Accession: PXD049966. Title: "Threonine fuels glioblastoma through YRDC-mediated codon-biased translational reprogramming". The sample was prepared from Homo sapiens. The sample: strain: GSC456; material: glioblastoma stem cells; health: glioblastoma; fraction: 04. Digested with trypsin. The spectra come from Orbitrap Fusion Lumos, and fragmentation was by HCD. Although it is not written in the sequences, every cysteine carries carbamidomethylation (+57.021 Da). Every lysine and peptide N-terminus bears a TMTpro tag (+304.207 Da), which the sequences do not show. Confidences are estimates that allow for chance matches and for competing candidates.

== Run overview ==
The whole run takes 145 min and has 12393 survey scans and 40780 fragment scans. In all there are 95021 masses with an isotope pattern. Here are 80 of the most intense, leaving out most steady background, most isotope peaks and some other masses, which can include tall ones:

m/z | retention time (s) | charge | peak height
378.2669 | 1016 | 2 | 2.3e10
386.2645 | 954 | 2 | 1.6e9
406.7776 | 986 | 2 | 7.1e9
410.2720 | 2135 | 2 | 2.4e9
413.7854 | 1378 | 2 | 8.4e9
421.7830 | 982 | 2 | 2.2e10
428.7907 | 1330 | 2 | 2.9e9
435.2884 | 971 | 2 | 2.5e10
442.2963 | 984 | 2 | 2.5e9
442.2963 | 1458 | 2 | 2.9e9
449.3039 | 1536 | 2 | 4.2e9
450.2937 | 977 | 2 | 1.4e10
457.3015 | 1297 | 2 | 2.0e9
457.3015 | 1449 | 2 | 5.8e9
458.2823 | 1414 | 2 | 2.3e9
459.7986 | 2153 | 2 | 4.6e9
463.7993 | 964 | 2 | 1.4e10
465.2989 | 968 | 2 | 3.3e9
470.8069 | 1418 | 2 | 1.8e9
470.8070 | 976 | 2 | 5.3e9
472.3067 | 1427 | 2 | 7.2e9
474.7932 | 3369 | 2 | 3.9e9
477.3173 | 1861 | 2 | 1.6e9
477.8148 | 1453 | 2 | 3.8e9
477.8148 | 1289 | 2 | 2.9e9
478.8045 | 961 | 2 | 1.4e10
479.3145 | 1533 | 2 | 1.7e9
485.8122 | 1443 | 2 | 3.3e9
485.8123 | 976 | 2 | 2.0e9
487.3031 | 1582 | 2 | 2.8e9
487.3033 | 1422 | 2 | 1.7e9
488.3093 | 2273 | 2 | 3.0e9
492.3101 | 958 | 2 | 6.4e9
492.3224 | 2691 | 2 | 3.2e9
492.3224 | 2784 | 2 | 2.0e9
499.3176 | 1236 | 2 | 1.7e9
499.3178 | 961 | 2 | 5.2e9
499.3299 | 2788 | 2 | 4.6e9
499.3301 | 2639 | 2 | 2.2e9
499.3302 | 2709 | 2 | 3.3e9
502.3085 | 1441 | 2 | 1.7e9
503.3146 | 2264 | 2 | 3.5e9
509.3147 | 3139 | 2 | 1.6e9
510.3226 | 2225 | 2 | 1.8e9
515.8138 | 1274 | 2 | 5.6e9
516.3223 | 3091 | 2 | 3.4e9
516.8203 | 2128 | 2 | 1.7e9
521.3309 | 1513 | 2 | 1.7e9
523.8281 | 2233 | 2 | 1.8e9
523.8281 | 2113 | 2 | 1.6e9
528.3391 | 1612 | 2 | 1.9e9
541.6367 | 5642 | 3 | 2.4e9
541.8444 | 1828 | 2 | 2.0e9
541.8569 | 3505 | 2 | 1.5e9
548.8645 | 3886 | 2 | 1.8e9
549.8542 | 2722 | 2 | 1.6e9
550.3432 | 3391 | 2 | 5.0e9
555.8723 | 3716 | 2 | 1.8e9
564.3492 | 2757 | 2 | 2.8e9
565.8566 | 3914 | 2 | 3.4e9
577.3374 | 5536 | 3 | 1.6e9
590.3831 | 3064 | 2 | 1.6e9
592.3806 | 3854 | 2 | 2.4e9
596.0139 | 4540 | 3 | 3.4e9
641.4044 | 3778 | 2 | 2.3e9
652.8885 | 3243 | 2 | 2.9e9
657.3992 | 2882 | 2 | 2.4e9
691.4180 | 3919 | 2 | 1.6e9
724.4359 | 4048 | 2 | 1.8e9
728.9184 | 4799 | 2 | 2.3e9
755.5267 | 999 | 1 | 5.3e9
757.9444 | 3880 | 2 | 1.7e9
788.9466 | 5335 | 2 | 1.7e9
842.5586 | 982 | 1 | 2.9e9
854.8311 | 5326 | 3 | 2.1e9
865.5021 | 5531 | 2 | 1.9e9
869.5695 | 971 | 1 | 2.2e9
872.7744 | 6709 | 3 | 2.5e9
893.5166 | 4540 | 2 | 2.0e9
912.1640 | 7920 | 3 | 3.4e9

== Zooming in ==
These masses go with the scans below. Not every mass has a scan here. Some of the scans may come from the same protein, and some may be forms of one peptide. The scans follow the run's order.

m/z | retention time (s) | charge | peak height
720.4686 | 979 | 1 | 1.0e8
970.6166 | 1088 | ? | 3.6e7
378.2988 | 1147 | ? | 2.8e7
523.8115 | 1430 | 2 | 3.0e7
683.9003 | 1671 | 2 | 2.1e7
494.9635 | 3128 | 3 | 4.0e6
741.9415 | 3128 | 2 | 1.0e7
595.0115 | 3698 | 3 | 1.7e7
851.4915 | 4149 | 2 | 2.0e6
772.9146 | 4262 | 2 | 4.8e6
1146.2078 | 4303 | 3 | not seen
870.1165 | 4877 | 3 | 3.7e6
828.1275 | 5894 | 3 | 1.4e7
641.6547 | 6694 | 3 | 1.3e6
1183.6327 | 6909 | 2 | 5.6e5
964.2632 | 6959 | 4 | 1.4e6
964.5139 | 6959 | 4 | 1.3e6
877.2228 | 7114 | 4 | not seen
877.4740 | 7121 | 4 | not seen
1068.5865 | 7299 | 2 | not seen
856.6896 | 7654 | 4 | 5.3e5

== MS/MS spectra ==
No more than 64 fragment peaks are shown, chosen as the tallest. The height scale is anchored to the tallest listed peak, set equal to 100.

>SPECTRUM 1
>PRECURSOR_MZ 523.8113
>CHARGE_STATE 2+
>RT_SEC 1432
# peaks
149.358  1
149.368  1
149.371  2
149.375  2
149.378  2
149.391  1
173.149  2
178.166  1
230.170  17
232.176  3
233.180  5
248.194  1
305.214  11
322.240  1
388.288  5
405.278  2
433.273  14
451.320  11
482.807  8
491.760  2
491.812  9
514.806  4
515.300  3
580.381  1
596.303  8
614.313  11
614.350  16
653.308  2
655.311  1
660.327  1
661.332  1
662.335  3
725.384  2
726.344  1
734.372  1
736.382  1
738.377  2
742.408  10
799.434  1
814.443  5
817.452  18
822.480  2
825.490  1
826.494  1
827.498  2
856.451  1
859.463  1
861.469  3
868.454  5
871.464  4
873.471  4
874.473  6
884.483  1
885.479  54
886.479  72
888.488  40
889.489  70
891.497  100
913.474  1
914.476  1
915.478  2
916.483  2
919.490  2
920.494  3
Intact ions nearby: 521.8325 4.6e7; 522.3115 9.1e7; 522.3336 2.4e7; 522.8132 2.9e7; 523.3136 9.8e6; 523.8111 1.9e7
Peak assignments: nothing assigned
Leading candidate: no reliable match

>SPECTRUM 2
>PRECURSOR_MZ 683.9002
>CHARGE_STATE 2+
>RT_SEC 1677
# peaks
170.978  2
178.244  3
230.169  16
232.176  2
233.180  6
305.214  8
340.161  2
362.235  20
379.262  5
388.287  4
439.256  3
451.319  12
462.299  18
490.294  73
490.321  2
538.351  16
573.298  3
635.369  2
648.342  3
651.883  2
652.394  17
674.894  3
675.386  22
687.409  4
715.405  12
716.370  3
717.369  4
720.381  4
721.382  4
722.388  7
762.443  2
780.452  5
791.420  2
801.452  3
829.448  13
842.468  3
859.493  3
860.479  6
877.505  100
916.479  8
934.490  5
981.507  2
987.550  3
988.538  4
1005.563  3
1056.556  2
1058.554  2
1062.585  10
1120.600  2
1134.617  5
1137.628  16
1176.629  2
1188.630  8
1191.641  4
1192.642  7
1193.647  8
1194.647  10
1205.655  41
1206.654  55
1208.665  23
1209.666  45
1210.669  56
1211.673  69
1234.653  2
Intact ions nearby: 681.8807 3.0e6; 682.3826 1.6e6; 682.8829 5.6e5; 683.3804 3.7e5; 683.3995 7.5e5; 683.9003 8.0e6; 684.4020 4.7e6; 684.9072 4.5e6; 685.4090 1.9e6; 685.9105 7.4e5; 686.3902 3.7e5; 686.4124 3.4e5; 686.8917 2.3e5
Peak assignments: {"y1": 451.319, "y2": 538.351, "y3": 652.394, "y4": 780.452, "y5": 877.505, "y5²⁺": 439.256, "y6": 1005.563, "b1": 362.235, "b2": 490.294, "b4": 715.405, "b5": 829.448, "b6": 916.479, "y3-NH3": 635.369, "y4-H2O": 762.443, "y5-H2O": 859.493, "y5-NH3": 860.479, "y6-H2O": 987.550, "y6-NH3": 988.538, "a2": 462.299, "a4": 687.409, "a5": 801.452, "precursor-H2O²⁺": 674.894, "precursor-NH3²⁺": 675.386, "PQN internal": 340.161, "whole tag": 305.214}
Leading candidate: GQPQNSK [99%]

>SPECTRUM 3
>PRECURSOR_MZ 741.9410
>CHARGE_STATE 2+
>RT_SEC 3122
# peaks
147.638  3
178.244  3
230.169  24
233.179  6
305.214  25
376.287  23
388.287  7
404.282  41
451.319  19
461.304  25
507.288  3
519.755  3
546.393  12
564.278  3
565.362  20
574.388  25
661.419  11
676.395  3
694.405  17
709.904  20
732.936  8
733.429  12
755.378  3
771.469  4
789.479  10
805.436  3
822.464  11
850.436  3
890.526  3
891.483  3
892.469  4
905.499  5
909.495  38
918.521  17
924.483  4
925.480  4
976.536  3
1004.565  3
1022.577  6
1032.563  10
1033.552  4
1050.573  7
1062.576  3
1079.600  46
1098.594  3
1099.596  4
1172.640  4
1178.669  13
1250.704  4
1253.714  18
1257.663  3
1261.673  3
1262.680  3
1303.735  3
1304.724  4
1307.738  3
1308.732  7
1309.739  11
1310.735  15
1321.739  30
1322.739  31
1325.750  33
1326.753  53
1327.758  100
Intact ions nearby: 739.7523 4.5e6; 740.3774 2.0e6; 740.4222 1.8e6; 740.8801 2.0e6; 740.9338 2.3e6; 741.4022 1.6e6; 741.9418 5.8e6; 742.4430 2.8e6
Peak assignments: {"y1": 451.319, "y2": 565.362, "y3": 694.405, "y4": 822.464, "y5": 909.495, "y6": 1022.577, "y7": 1079.600, "b1": 404.282, "b2": 461.304, "b3": 574.388, "b4": 661.419, "b5": 789.479, "b6": 918.521, "b7": 1032.563, "y3-H2O": 676.395, "y4-NH3": 805.436, "y5-H2O": 891.483, "y5-NH3": 892.469, "y6-H2O": 1004.565, "y7-NH3": 1062.576, "b5-H2O": 771.469, "a1": 376.287, "a3": 546.393, "a6": 890.526, "precursor-H2O²⁺": 732.936, "precursor-NH3²⁺": 733.429, "whole tag": 305.214}
Leading candidate: VGISQENK [99%]

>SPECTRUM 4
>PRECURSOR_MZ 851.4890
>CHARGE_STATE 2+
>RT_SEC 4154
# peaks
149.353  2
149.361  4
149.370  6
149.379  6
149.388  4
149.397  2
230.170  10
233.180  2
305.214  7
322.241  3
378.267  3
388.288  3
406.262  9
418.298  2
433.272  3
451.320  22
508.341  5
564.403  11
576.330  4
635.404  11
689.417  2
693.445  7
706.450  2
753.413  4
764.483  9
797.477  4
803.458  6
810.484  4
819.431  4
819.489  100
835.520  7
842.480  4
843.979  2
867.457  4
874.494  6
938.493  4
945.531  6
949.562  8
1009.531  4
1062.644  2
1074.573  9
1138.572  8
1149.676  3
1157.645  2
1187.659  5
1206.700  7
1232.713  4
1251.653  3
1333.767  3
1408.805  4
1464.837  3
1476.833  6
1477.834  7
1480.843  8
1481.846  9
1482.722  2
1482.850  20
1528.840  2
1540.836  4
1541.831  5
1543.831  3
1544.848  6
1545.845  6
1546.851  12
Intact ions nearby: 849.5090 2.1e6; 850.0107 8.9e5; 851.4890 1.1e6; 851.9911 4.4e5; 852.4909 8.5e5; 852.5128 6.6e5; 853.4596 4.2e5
Peak assignments: {"y1": 451.320, "y2": 564.403, "y3": 693.445, "y4": 764.483, "y5": 835.520, "y6": 949.562, "y7": 1062.644, "y8": 1149.676, "b1": 406.262, "b4": 753.413, "b5": 867.457, "b6": 938.493, "b7": 1009.531, "b8": 1138.572, "b9": 1251.653, "y9-CH4SO": 1232.713, "b3-CH4SO": 576.330, "b4-CH4SO": 689.417, "b5-CH4SO": 803.458, "b6-CH4SO": 874.494, "b7-CH4SO": 945.531, "b8-CH4SO": 1074.573, "b9-CH4SO": 1187.659, "a1": 378.267, "precursor-CH4SO²⁺": 819.489, "precursor-H2O²⁺": 842.480, "whole tag": 305.214}
Leading candidate: TM(ox)SINAAELK [99%]

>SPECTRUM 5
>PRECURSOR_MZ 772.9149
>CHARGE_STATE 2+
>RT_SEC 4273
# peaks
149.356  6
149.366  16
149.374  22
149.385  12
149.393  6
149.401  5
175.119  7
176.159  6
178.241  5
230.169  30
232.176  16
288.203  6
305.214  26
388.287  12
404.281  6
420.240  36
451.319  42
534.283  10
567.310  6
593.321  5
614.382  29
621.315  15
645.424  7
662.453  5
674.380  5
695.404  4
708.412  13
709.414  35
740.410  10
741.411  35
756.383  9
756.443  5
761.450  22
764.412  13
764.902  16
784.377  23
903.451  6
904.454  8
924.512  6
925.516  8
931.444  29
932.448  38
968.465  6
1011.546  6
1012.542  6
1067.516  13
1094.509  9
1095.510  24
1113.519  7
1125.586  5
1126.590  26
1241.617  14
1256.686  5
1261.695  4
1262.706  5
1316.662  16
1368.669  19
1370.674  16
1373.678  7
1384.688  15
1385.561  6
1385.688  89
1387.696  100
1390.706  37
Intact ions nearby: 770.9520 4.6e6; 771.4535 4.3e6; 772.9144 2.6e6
Peak assignments: {"y1": 451.319, "y2": 614.382, "y6": 1125.586, "b1": 420.240, "b2": 567.310, "b5": 931.444, "b6": 1094.509, "a5": 903.451, "whole tag": 305.214}
Leading candidate: DFYNSYK [85%]; alternatively none of these [15%]

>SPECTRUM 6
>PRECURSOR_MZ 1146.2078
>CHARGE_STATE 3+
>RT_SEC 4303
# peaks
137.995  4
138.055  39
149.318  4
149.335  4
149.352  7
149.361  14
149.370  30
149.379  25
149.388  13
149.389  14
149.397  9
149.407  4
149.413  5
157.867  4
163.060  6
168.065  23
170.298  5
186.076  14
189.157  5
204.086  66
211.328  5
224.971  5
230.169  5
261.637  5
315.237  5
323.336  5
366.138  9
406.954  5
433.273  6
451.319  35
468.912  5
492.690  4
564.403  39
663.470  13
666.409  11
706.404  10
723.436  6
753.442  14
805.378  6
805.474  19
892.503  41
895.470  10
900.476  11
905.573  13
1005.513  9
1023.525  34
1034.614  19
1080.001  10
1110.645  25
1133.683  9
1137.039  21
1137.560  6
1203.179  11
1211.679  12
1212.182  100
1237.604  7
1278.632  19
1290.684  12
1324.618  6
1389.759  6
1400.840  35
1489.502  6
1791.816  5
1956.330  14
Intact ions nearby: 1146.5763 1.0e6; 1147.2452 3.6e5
Peak assignments: {"y1": 451.319, "y3": 666.409, "y4": 753.442, "y5": 900.476, "y8": 1237.604, "y18²⁺": 1080.001, "b1": 433.273, "b4": 706.404, "b5": 805.474, "b6": 892.503, "b9": 1278.632}
Leading candidate: QVSSVSPCEPGTSGFNSSSSSYM(ox)SSQK [90%]

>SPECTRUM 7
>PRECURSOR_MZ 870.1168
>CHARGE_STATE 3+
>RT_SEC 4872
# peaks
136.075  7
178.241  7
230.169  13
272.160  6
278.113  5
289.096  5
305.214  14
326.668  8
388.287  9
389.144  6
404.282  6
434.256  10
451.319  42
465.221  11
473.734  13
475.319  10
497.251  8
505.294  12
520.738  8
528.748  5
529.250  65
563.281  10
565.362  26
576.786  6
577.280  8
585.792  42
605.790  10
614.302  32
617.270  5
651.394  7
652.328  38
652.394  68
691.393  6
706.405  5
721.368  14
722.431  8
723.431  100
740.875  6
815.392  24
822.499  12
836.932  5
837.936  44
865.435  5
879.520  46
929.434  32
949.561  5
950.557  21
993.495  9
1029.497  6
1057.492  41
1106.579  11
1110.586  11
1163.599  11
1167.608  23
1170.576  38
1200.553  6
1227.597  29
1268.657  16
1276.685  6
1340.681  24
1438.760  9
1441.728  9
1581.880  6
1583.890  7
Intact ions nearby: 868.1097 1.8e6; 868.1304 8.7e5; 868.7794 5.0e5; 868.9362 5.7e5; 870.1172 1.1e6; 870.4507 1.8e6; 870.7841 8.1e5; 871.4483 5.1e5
Peak assignments: {"y1": 451.319, "y2": 565.362, "y3": 652.394, "y4": 723.431, "y5": 822.499, "y6": 879.520, "y7": 950.557, "y8": 1110.586, "y9": 1167.608, "y10": 1268.657, "y12": 1438.760, "b1": 434.256, "b2": 505.294, "b3": 652.328, "b4": 815.392, "b5": 929.434, "b6": 1057.492, "b7": 1170.576, "b8": 1227.597, "b9": 1340.681, "b10": 1441.728, "y4-NH3": 706.405, "b5-CH4SO": 865.435, "b6-CH4SO": 993.495, "b7-CH4SO": 1106.579, "b8-CH4SO": 1163.599, "b9-CH4SO": 1276.685, "a6": 1029.497, "GLT internal": 272.160, "YN internal": 278.113, "GCA internal": 289.096, "imm. Y": 136.075, "whole tag": 305.214}
Leading candidate: EAM(ox)YNQLGLTGCAGVASNK [99%]

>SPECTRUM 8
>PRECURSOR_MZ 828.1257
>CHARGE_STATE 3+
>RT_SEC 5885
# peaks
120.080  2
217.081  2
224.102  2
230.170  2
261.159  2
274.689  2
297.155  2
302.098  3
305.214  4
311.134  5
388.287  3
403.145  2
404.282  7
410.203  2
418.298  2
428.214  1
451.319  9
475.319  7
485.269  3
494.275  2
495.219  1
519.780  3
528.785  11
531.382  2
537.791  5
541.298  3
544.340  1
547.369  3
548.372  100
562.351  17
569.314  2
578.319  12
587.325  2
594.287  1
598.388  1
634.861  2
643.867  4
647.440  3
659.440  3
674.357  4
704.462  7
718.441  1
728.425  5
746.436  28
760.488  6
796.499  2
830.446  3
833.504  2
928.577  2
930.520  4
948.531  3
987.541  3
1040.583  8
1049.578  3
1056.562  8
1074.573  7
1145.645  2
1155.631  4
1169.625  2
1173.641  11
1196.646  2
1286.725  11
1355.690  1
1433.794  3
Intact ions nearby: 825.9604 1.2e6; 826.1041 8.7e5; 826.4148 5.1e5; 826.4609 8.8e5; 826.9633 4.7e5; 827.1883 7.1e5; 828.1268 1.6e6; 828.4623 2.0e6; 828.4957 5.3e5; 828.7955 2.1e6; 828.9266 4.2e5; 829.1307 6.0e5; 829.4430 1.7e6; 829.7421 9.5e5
Peak assignments: {"y1": 451.319, "y2": 548.372, "y2²⁺": 274.689, "y3": 647.440, "y4": 704.462, "y5": 833.504, "y6": 948.531, "y7": 1049.578, "y8": 1196.646, "b1": 404.282, "b2": 475.319, "b3": 562.351, "b5": 746.436, "b7": 930.520, "b8": 987.541, "b9": 1074.573, "b10": 1173.641, "b11": 1286.725, "b12": 1433.794, "b3-H2O": 544.340, "b5-H2O": 728.425, "b9-H2O": 1056.562, "b10-H2O": 1155.631, "a5": 718.441, "a10": 1145.645, "TD internal": 217.081, "LF internal": 261.159, "DEG internal": 302.098, "TDEG internal": 403.145, "PSGSV internal": 428.214, "PSGSVL internal": 541.298, "imm. F": 120.080, "whole tag": 305.214}
Leading candidate: VASPSPSGSVLFTDEGVPK [99%]

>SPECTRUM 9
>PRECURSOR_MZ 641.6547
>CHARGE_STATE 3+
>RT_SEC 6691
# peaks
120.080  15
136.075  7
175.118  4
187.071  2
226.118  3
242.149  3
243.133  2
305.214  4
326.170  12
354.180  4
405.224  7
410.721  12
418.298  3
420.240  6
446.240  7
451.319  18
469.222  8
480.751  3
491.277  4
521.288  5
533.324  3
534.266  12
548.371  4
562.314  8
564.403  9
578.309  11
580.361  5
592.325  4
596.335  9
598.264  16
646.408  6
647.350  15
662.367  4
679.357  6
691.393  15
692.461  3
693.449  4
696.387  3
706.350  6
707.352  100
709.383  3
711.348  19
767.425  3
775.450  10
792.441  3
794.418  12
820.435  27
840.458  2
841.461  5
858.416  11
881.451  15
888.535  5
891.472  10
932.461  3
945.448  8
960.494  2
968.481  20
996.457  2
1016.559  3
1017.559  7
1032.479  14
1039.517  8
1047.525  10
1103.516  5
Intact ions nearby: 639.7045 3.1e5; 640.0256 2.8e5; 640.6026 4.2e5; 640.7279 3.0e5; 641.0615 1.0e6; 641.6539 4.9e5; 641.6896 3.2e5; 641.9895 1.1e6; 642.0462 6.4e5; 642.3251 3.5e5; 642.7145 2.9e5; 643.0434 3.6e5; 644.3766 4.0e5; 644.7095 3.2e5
Peak assignments: {"y1": 175.118, "y3": 469.222, "y4": 598.264, "y5": 711.348, "y6": 858.416, "y7": 945.448, "y8": 1032.479, "y9": 1103.516, "b1": 420.240, "b2": 521.288, "b3": 578.309, "b4": 707.352, "b5": 820.435, "b6": 891.472, "y3-CH4SO": 405.224, "y4-CH4SO": 534.266, "y5-CH4SO": 647.350, "y6-CH4SO": 794.418, "y7-CH4SO": 881.451, "y8-CH4SO": 968.481, "y9-CH4SO": 1039.517, "b7-H2O": 960.494, "b8-H2O": 1047.525, "a4": 679.357, "a5": 792.441, "GE internal": 187.071, "EL internal": 243.133, "imm. F": 120.080, "whole tag": 305.214}
Leading candidate: DTGELASSFLEFM(ox)R [99%]
Likely also present: GETVPLDVLQIK, charge 3, m/z 640.73; its peaks: y1 451.319, b2 491.277, y2 564.403, b3 592.325, b4 691.393, y3 692.461, b7 1016.559

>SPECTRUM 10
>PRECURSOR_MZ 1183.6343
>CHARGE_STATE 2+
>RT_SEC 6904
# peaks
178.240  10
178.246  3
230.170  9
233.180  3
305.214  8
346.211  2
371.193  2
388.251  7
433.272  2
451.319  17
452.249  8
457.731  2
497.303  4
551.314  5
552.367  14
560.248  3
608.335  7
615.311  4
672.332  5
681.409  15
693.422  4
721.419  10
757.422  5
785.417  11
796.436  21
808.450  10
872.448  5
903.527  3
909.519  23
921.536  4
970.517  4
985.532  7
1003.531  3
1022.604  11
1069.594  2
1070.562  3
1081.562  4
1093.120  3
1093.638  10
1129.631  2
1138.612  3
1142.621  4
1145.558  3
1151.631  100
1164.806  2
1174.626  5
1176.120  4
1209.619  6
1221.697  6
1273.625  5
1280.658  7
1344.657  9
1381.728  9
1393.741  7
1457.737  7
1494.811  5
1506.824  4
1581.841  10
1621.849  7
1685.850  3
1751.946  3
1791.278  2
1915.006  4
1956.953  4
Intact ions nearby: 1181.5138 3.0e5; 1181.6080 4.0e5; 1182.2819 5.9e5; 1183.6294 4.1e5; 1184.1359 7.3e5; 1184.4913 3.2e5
Peak assignments: {"y1": 451.319, "y2": 552.367, "y3": 681.409, "y4": 796.436, "y5": 909.519, "y6": 1022.604, "y7": 1093.638, "y8": 1221.697, "y9": 1381.728, "y10": 1494.811, "y11": 1581.841, "y13": 1751.946, "y14": 1915.006, "b1": 452.249, "b2": 615.311, "b3": 672.332, "b4": 785.417, "b5": 872.448, "b6": 985.532, "b7": 1145.558, "b8": 1273.625, "b9": 1344.657, "b10": 1457.737, "b12": 1685.850, "b2-CH4SO": 551.314, "b3-CH4SO": 608.335, "b4-CH4SO": 721.419, "b5-CH4SO": 808.450, "b6-CH4SO": 921.536, "b7-CH4SO": 1081.562, "b8-CH4SO": 1209.619, "b9-CH4SO": 1280.658, "b10-CH4SO": 1393.741, "b11-CH4SO": 1506.824, "b12-CH4SO": 1621.849, "a4": 757.422, "precursor-CH4SO²⁺": 1151.631, "precursor-H2O²⁺": 1174.626, "whole tag": 305.214}
Leading candidate: M(ox)YGISLCQAILDETK [99%]

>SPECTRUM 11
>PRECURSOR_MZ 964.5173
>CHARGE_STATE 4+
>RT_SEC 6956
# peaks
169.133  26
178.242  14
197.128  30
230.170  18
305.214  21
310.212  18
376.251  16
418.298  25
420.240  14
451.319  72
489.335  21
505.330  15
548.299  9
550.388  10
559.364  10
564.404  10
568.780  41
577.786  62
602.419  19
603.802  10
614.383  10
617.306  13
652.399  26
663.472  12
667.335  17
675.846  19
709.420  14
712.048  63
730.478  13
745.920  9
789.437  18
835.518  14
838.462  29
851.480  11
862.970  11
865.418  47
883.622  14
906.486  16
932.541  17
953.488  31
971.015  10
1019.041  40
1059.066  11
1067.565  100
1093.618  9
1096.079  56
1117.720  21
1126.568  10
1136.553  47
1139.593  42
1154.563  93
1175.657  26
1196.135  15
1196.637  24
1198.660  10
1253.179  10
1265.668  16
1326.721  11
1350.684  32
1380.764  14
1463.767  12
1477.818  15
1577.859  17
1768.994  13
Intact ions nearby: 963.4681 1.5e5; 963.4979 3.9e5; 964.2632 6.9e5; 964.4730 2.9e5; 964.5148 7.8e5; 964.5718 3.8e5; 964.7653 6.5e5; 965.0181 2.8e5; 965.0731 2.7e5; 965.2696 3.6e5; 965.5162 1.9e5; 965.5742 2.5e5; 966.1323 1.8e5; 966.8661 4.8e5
Peak assignments: {"y1": 451.319, "y2": 883.622, "y4": 1117.720, "y4²⁺": 559.364, "y7²⁺": 745.920, "y8": 1577.859, "y8²⁺": 789.437, "y9²⁺": 862.970, "y10²⁺": 906.486, "y12²⁺": 1019.041, "y13²⁺": 1067.565, "y13³⁺": 712.048, "y14²⁺": 1096.079, "y15²⁺": 1139.593, "y16²⁺": 1196.135, "b1": 418.298, "b2": 505.330, "b3": 652.399, "b4": 709.420, "b5": 838.462, "b6": 953.488, "b8": 1154.563, "b10": 1350.684, "b11": 1463.767, "b8-H2O": 1136.553, "a8": 1126.568, "PV-CO internal": 169.133, "PV internal": 197.128, "PVI internal": 310.212, "whole tag": 305.214, "y16²⁺ 13C": 1196.637}
Leading candidate: LSFGEDNSPVILSGPPQSFSEEDSFKK via the M+1 peak [99%]

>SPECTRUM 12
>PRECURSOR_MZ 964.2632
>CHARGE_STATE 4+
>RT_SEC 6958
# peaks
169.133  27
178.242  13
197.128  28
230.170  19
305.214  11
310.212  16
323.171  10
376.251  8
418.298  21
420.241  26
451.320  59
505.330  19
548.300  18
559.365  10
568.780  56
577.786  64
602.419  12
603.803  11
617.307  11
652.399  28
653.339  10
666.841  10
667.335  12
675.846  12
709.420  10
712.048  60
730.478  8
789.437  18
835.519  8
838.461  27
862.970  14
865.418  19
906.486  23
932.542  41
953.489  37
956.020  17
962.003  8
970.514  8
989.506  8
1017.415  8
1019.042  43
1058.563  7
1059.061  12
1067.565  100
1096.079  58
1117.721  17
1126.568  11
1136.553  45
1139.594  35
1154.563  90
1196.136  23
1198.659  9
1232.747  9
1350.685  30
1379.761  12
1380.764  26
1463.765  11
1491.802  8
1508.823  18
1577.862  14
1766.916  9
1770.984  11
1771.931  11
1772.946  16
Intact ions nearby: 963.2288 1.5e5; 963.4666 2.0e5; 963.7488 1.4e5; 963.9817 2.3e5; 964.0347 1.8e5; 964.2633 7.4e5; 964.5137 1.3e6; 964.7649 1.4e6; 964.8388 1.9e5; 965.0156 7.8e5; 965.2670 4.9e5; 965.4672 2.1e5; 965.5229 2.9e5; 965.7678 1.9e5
Peak assignments: {"y1": 451.320, "y4": 1117.721, "y4²⁺": 559.365, "y5": 1232.747, "y8": 1577.862, "y8²⁺": 789.437, "y9²⁺": 862.970, "y10²⁺": 906.486, "y11²⁺": 970.514, "y12²⁺": 1019.042, "y13²⁺": 1067.565, "y13³⁺": 712.048, "y14²⁺": 1096.079, "y15²⁺": 1139.594, "y16²⁺": 1196.136, "b1": 418.298, "b2": 505.330, "b3": 652.399, "b4": 709.420, "b5": 838.461, "b6": 953.489, "b8": 1154.563, "b10": 1350.685, "b11": 1463.765, "y11-NH3²⁺": 962.003, "y13-H2O²⁺": 1058.563, "y13-NH3²⁺": 1059.061, "b8-H2O": 1136.553, "a8": 1126.568, "PV-CO internal": 169.133, "PV internal": 197.128, "PVI internal": 310.212, "PPQ internal": 323.171, "whole tag": 305.214}
Leading candidate: LSFGEDNSPVILSGPPQSFSEEDSFKK [99%]

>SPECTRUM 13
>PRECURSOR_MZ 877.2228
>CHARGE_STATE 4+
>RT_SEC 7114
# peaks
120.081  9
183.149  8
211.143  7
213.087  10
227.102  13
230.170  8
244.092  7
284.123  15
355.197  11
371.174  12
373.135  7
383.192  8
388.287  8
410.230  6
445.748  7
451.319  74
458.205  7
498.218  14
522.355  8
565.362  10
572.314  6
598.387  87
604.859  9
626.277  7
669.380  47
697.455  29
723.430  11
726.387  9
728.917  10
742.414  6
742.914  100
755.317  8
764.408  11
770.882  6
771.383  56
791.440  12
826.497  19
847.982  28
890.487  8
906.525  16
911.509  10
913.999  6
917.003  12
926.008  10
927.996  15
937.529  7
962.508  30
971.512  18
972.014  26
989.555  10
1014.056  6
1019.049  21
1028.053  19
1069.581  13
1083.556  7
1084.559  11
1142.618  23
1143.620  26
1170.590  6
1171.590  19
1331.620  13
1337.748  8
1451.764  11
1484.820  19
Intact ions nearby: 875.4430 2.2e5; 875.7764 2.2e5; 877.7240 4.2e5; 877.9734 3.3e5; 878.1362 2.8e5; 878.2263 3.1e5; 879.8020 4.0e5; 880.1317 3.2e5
Peak assignments: {"y1": 451.319, "y2": 598.387, "y3": 697.455, "y4": 826.497, "y6": 1069.581, "y10": 1451.764, "y10²⁺": 726.387, "b5²⁺": 604.859, "b6": 1337.748, "b6²⁺": 669.380, "b7": 1484.820, "b7²⁺": 742.914, "b8²⁺": 791.440, "b9²⁺": 847.982, "b10²⁺": 927.996, "b11²⁺": 971.512, "b12²⁺": 1028.053, "y5-NH3": 937.529, "b11-H2O²⁺": 962.508, "b12-H2O²⁺": 1019.049, "PL-CO internal": 183.149, "PL internal": 211.143, "PE internal": 227.102, "NE internal": 244.092, "PEG internal": 284.123, "PLC internal": 371.174, "DQE internal": 373.135, "PEGV internal": 383.192, "PLCS internal": 458.205, "PEGVD internal": 498.218, "PEGVDQ internal": 626.277, "imm. F": 120.081, "b11²⁺ 13C": 972.014}
Leading candidate: EKDINEFPLCSLPEGVDQEVFK [99%]

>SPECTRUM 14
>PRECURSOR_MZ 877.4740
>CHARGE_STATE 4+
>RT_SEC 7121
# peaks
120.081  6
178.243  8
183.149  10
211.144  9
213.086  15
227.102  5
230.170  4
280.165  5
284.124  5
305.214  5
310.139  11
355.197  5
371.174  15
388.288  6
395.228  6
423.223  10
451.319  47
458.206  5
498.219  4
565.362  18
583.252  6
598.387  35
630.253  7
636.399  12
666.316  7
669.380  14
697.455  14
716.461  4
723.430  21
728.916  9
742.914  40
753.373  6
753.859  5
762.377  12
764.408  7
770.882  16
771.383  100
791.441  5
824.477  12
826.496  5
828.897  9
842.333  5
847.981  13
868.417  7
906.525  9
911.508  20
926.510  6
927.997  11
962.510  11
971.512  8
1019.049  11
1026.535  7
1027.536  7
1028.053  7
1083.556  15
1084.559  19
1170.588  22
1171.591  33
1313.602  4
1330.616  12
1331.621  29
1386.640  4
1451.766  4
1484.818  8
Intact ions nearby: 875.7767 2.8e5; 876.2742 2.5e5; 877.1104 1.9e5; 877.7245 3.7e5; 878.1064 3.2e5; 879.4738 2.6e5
Peak assignments: {"y1": 451.319, "y2": 598.387, "y3": 697.455, "y4": 826.496, "y10": 1451.766, "b6²⁺": 669.380, "b7": 1484.818, "b7²⁺": 742.914, "b8²⁺": 791.441, "b9²⁺": 847.981, "b10²⁺": 927.997, "b11²⁺": 971.512, "b12²⁺": 1028.053, "b11-H2O²⁺": 962.510, "b12-H2O²⁺": 1019.049, "PEG internal": 284.124, "PLC internal": 371.174, "PLCS internal": 458.206, "PEGVD internal": 498.219, "imm. F": 120.081, "whole tag": 305.214}
Leading candidate: EKDINEFPLCSLPEGVDQEVFK via the M+1 peak [99%]

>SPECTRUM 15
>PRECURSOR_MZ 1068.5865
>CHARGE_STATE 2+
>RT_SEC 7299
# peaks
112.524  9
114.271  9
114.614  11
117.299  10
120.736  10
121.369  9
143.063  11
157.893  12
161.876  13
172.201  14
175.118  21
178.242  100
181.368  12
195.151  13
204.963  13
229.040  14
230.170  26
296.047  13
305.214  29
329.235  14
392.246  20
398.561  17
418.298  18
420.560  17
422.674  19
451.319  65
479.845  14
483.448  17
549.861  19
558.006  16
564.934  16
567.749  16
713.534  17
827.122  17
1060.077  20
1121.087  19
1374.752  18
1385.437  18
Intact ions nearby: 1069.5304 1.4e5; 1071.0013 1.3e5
Peak assignments: nothing assigned
Leading candidate: none found

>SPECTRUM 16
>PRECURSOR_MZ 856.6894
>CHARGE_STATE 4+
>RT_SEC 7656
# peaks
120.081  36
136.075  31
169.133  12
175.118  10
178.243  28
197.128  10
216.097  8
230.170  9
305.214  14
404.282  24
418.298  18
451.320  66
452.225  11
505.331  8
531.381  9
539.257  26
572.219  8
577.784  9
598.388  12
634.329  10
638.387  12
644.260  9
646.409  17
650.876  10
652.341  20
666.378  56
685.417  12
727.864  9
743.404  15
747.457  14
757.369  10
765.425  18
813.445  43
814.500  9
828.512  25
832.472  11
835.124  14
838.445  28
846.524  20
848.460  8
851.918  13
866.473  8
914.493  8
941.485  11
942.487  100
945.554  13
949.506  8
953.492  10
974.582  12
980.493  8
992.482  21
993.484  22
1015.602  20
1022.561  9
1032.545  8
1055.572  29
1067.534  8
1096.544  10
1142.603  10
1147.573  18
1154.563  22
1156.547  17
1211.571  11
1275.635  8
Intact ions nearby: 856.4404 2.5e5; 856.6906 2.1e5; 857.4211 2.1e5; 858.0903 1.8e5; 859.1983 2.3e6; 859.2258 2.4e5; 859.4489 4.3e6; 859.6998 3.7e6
Peak assignments: {"y1": 451.320, "y2": 598.388, "y3": 685.417, "b1": 418.298, "b2": 505.331, "b6": 953.492, "b7": 1067.534, "b8": 1154.563, "imm. F": 120.081, "whole tag": 305.214}
Leading candidate: LSFGEDNSPVILSGPPQSFSEEDSFK via the M+2 peak [90%]

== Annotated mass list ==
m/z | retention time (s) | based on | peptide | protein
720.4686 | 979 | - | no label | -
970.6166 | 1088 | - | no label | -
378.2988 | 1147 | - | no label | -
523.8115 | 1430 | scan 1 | no label | -
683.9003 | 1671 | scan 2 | GQPQNSK | NDUFV3 (or a close relative)
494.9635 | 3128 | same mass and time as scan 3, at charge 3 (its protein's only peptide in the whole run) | VGISQENK | PSME3IP1 (rests on one peptide)
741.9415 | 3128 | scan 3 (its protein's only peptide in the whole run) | VGISQENK | PSME3IP1 (rests on one peptide)
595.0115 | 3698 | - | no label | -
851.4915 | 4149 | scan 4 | TM(ox)SINAAELK | VIRMA
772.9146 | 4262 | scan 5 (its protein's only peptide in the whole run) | DFYNSYK | TTC14 (rests on one peptide)
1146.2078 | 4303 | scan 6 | QVSSVSPCEPGTSGFNSSSSSYM(ox)SSQK | POLI
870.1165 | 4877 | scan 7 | EAM(ox)YNQLGLTGCAGVASNK | POLI
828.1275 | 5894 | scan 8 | VASPSPSGSVLFTDEGVPK | NDUFV3
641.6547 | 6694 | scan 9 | DTGELASSFLEFM(ox)R | VIRMA
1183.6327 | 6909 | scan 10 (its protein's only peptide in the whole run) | M(ox)YGISLCQAILDETK | ANXA1 (rests on one peptide)
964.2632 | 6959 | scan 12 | LSFGEDNSPVILSGPPQSFSEEDSFKK | POLI
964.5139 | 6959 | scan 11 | LSFGEDNSPVILSGPPQSFSEEDSFKK via the M+1 peak | POLI
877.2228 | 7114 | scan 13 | EKDINEFPLCSLPEGVDQEVFK | POLI
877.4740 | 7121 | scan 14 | EKDINEFPLCSLPEGVDQEVFK via the M+1 peak | POLI
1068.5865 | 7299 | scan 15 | no label | -
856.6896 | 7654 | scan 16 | LSFGEDNSPVILSGPPQSFSEEDSFK via the M+2 peak | POLI

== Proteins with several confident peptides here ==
- Scans 2 and 8: 2 peptides of Isoform 2 of NADH dehydrogenase [ubiquinone] flavoprotein 3, mitochondrial (NDUFV3, P56181-2). These scans cover residues 44-50 and 96-114 of its 473 residues. 1 of the peptides could also come from a close relative.
- Scans 4 and 9: 2 peptides of Protein virilizer homolog (VIRMA, Q69YN4). These scans cover residues 1389-1402 and 1430-1439 of its 1812 residues.
- Scans 6, 7, 11, 12, 13, 14 and 16: 5 peptides of DNA polymerase iota (POLI, Q9UNA4). These scans cover residues 210-228, 309-335, 512-533 and 593-619 of its 740 residues.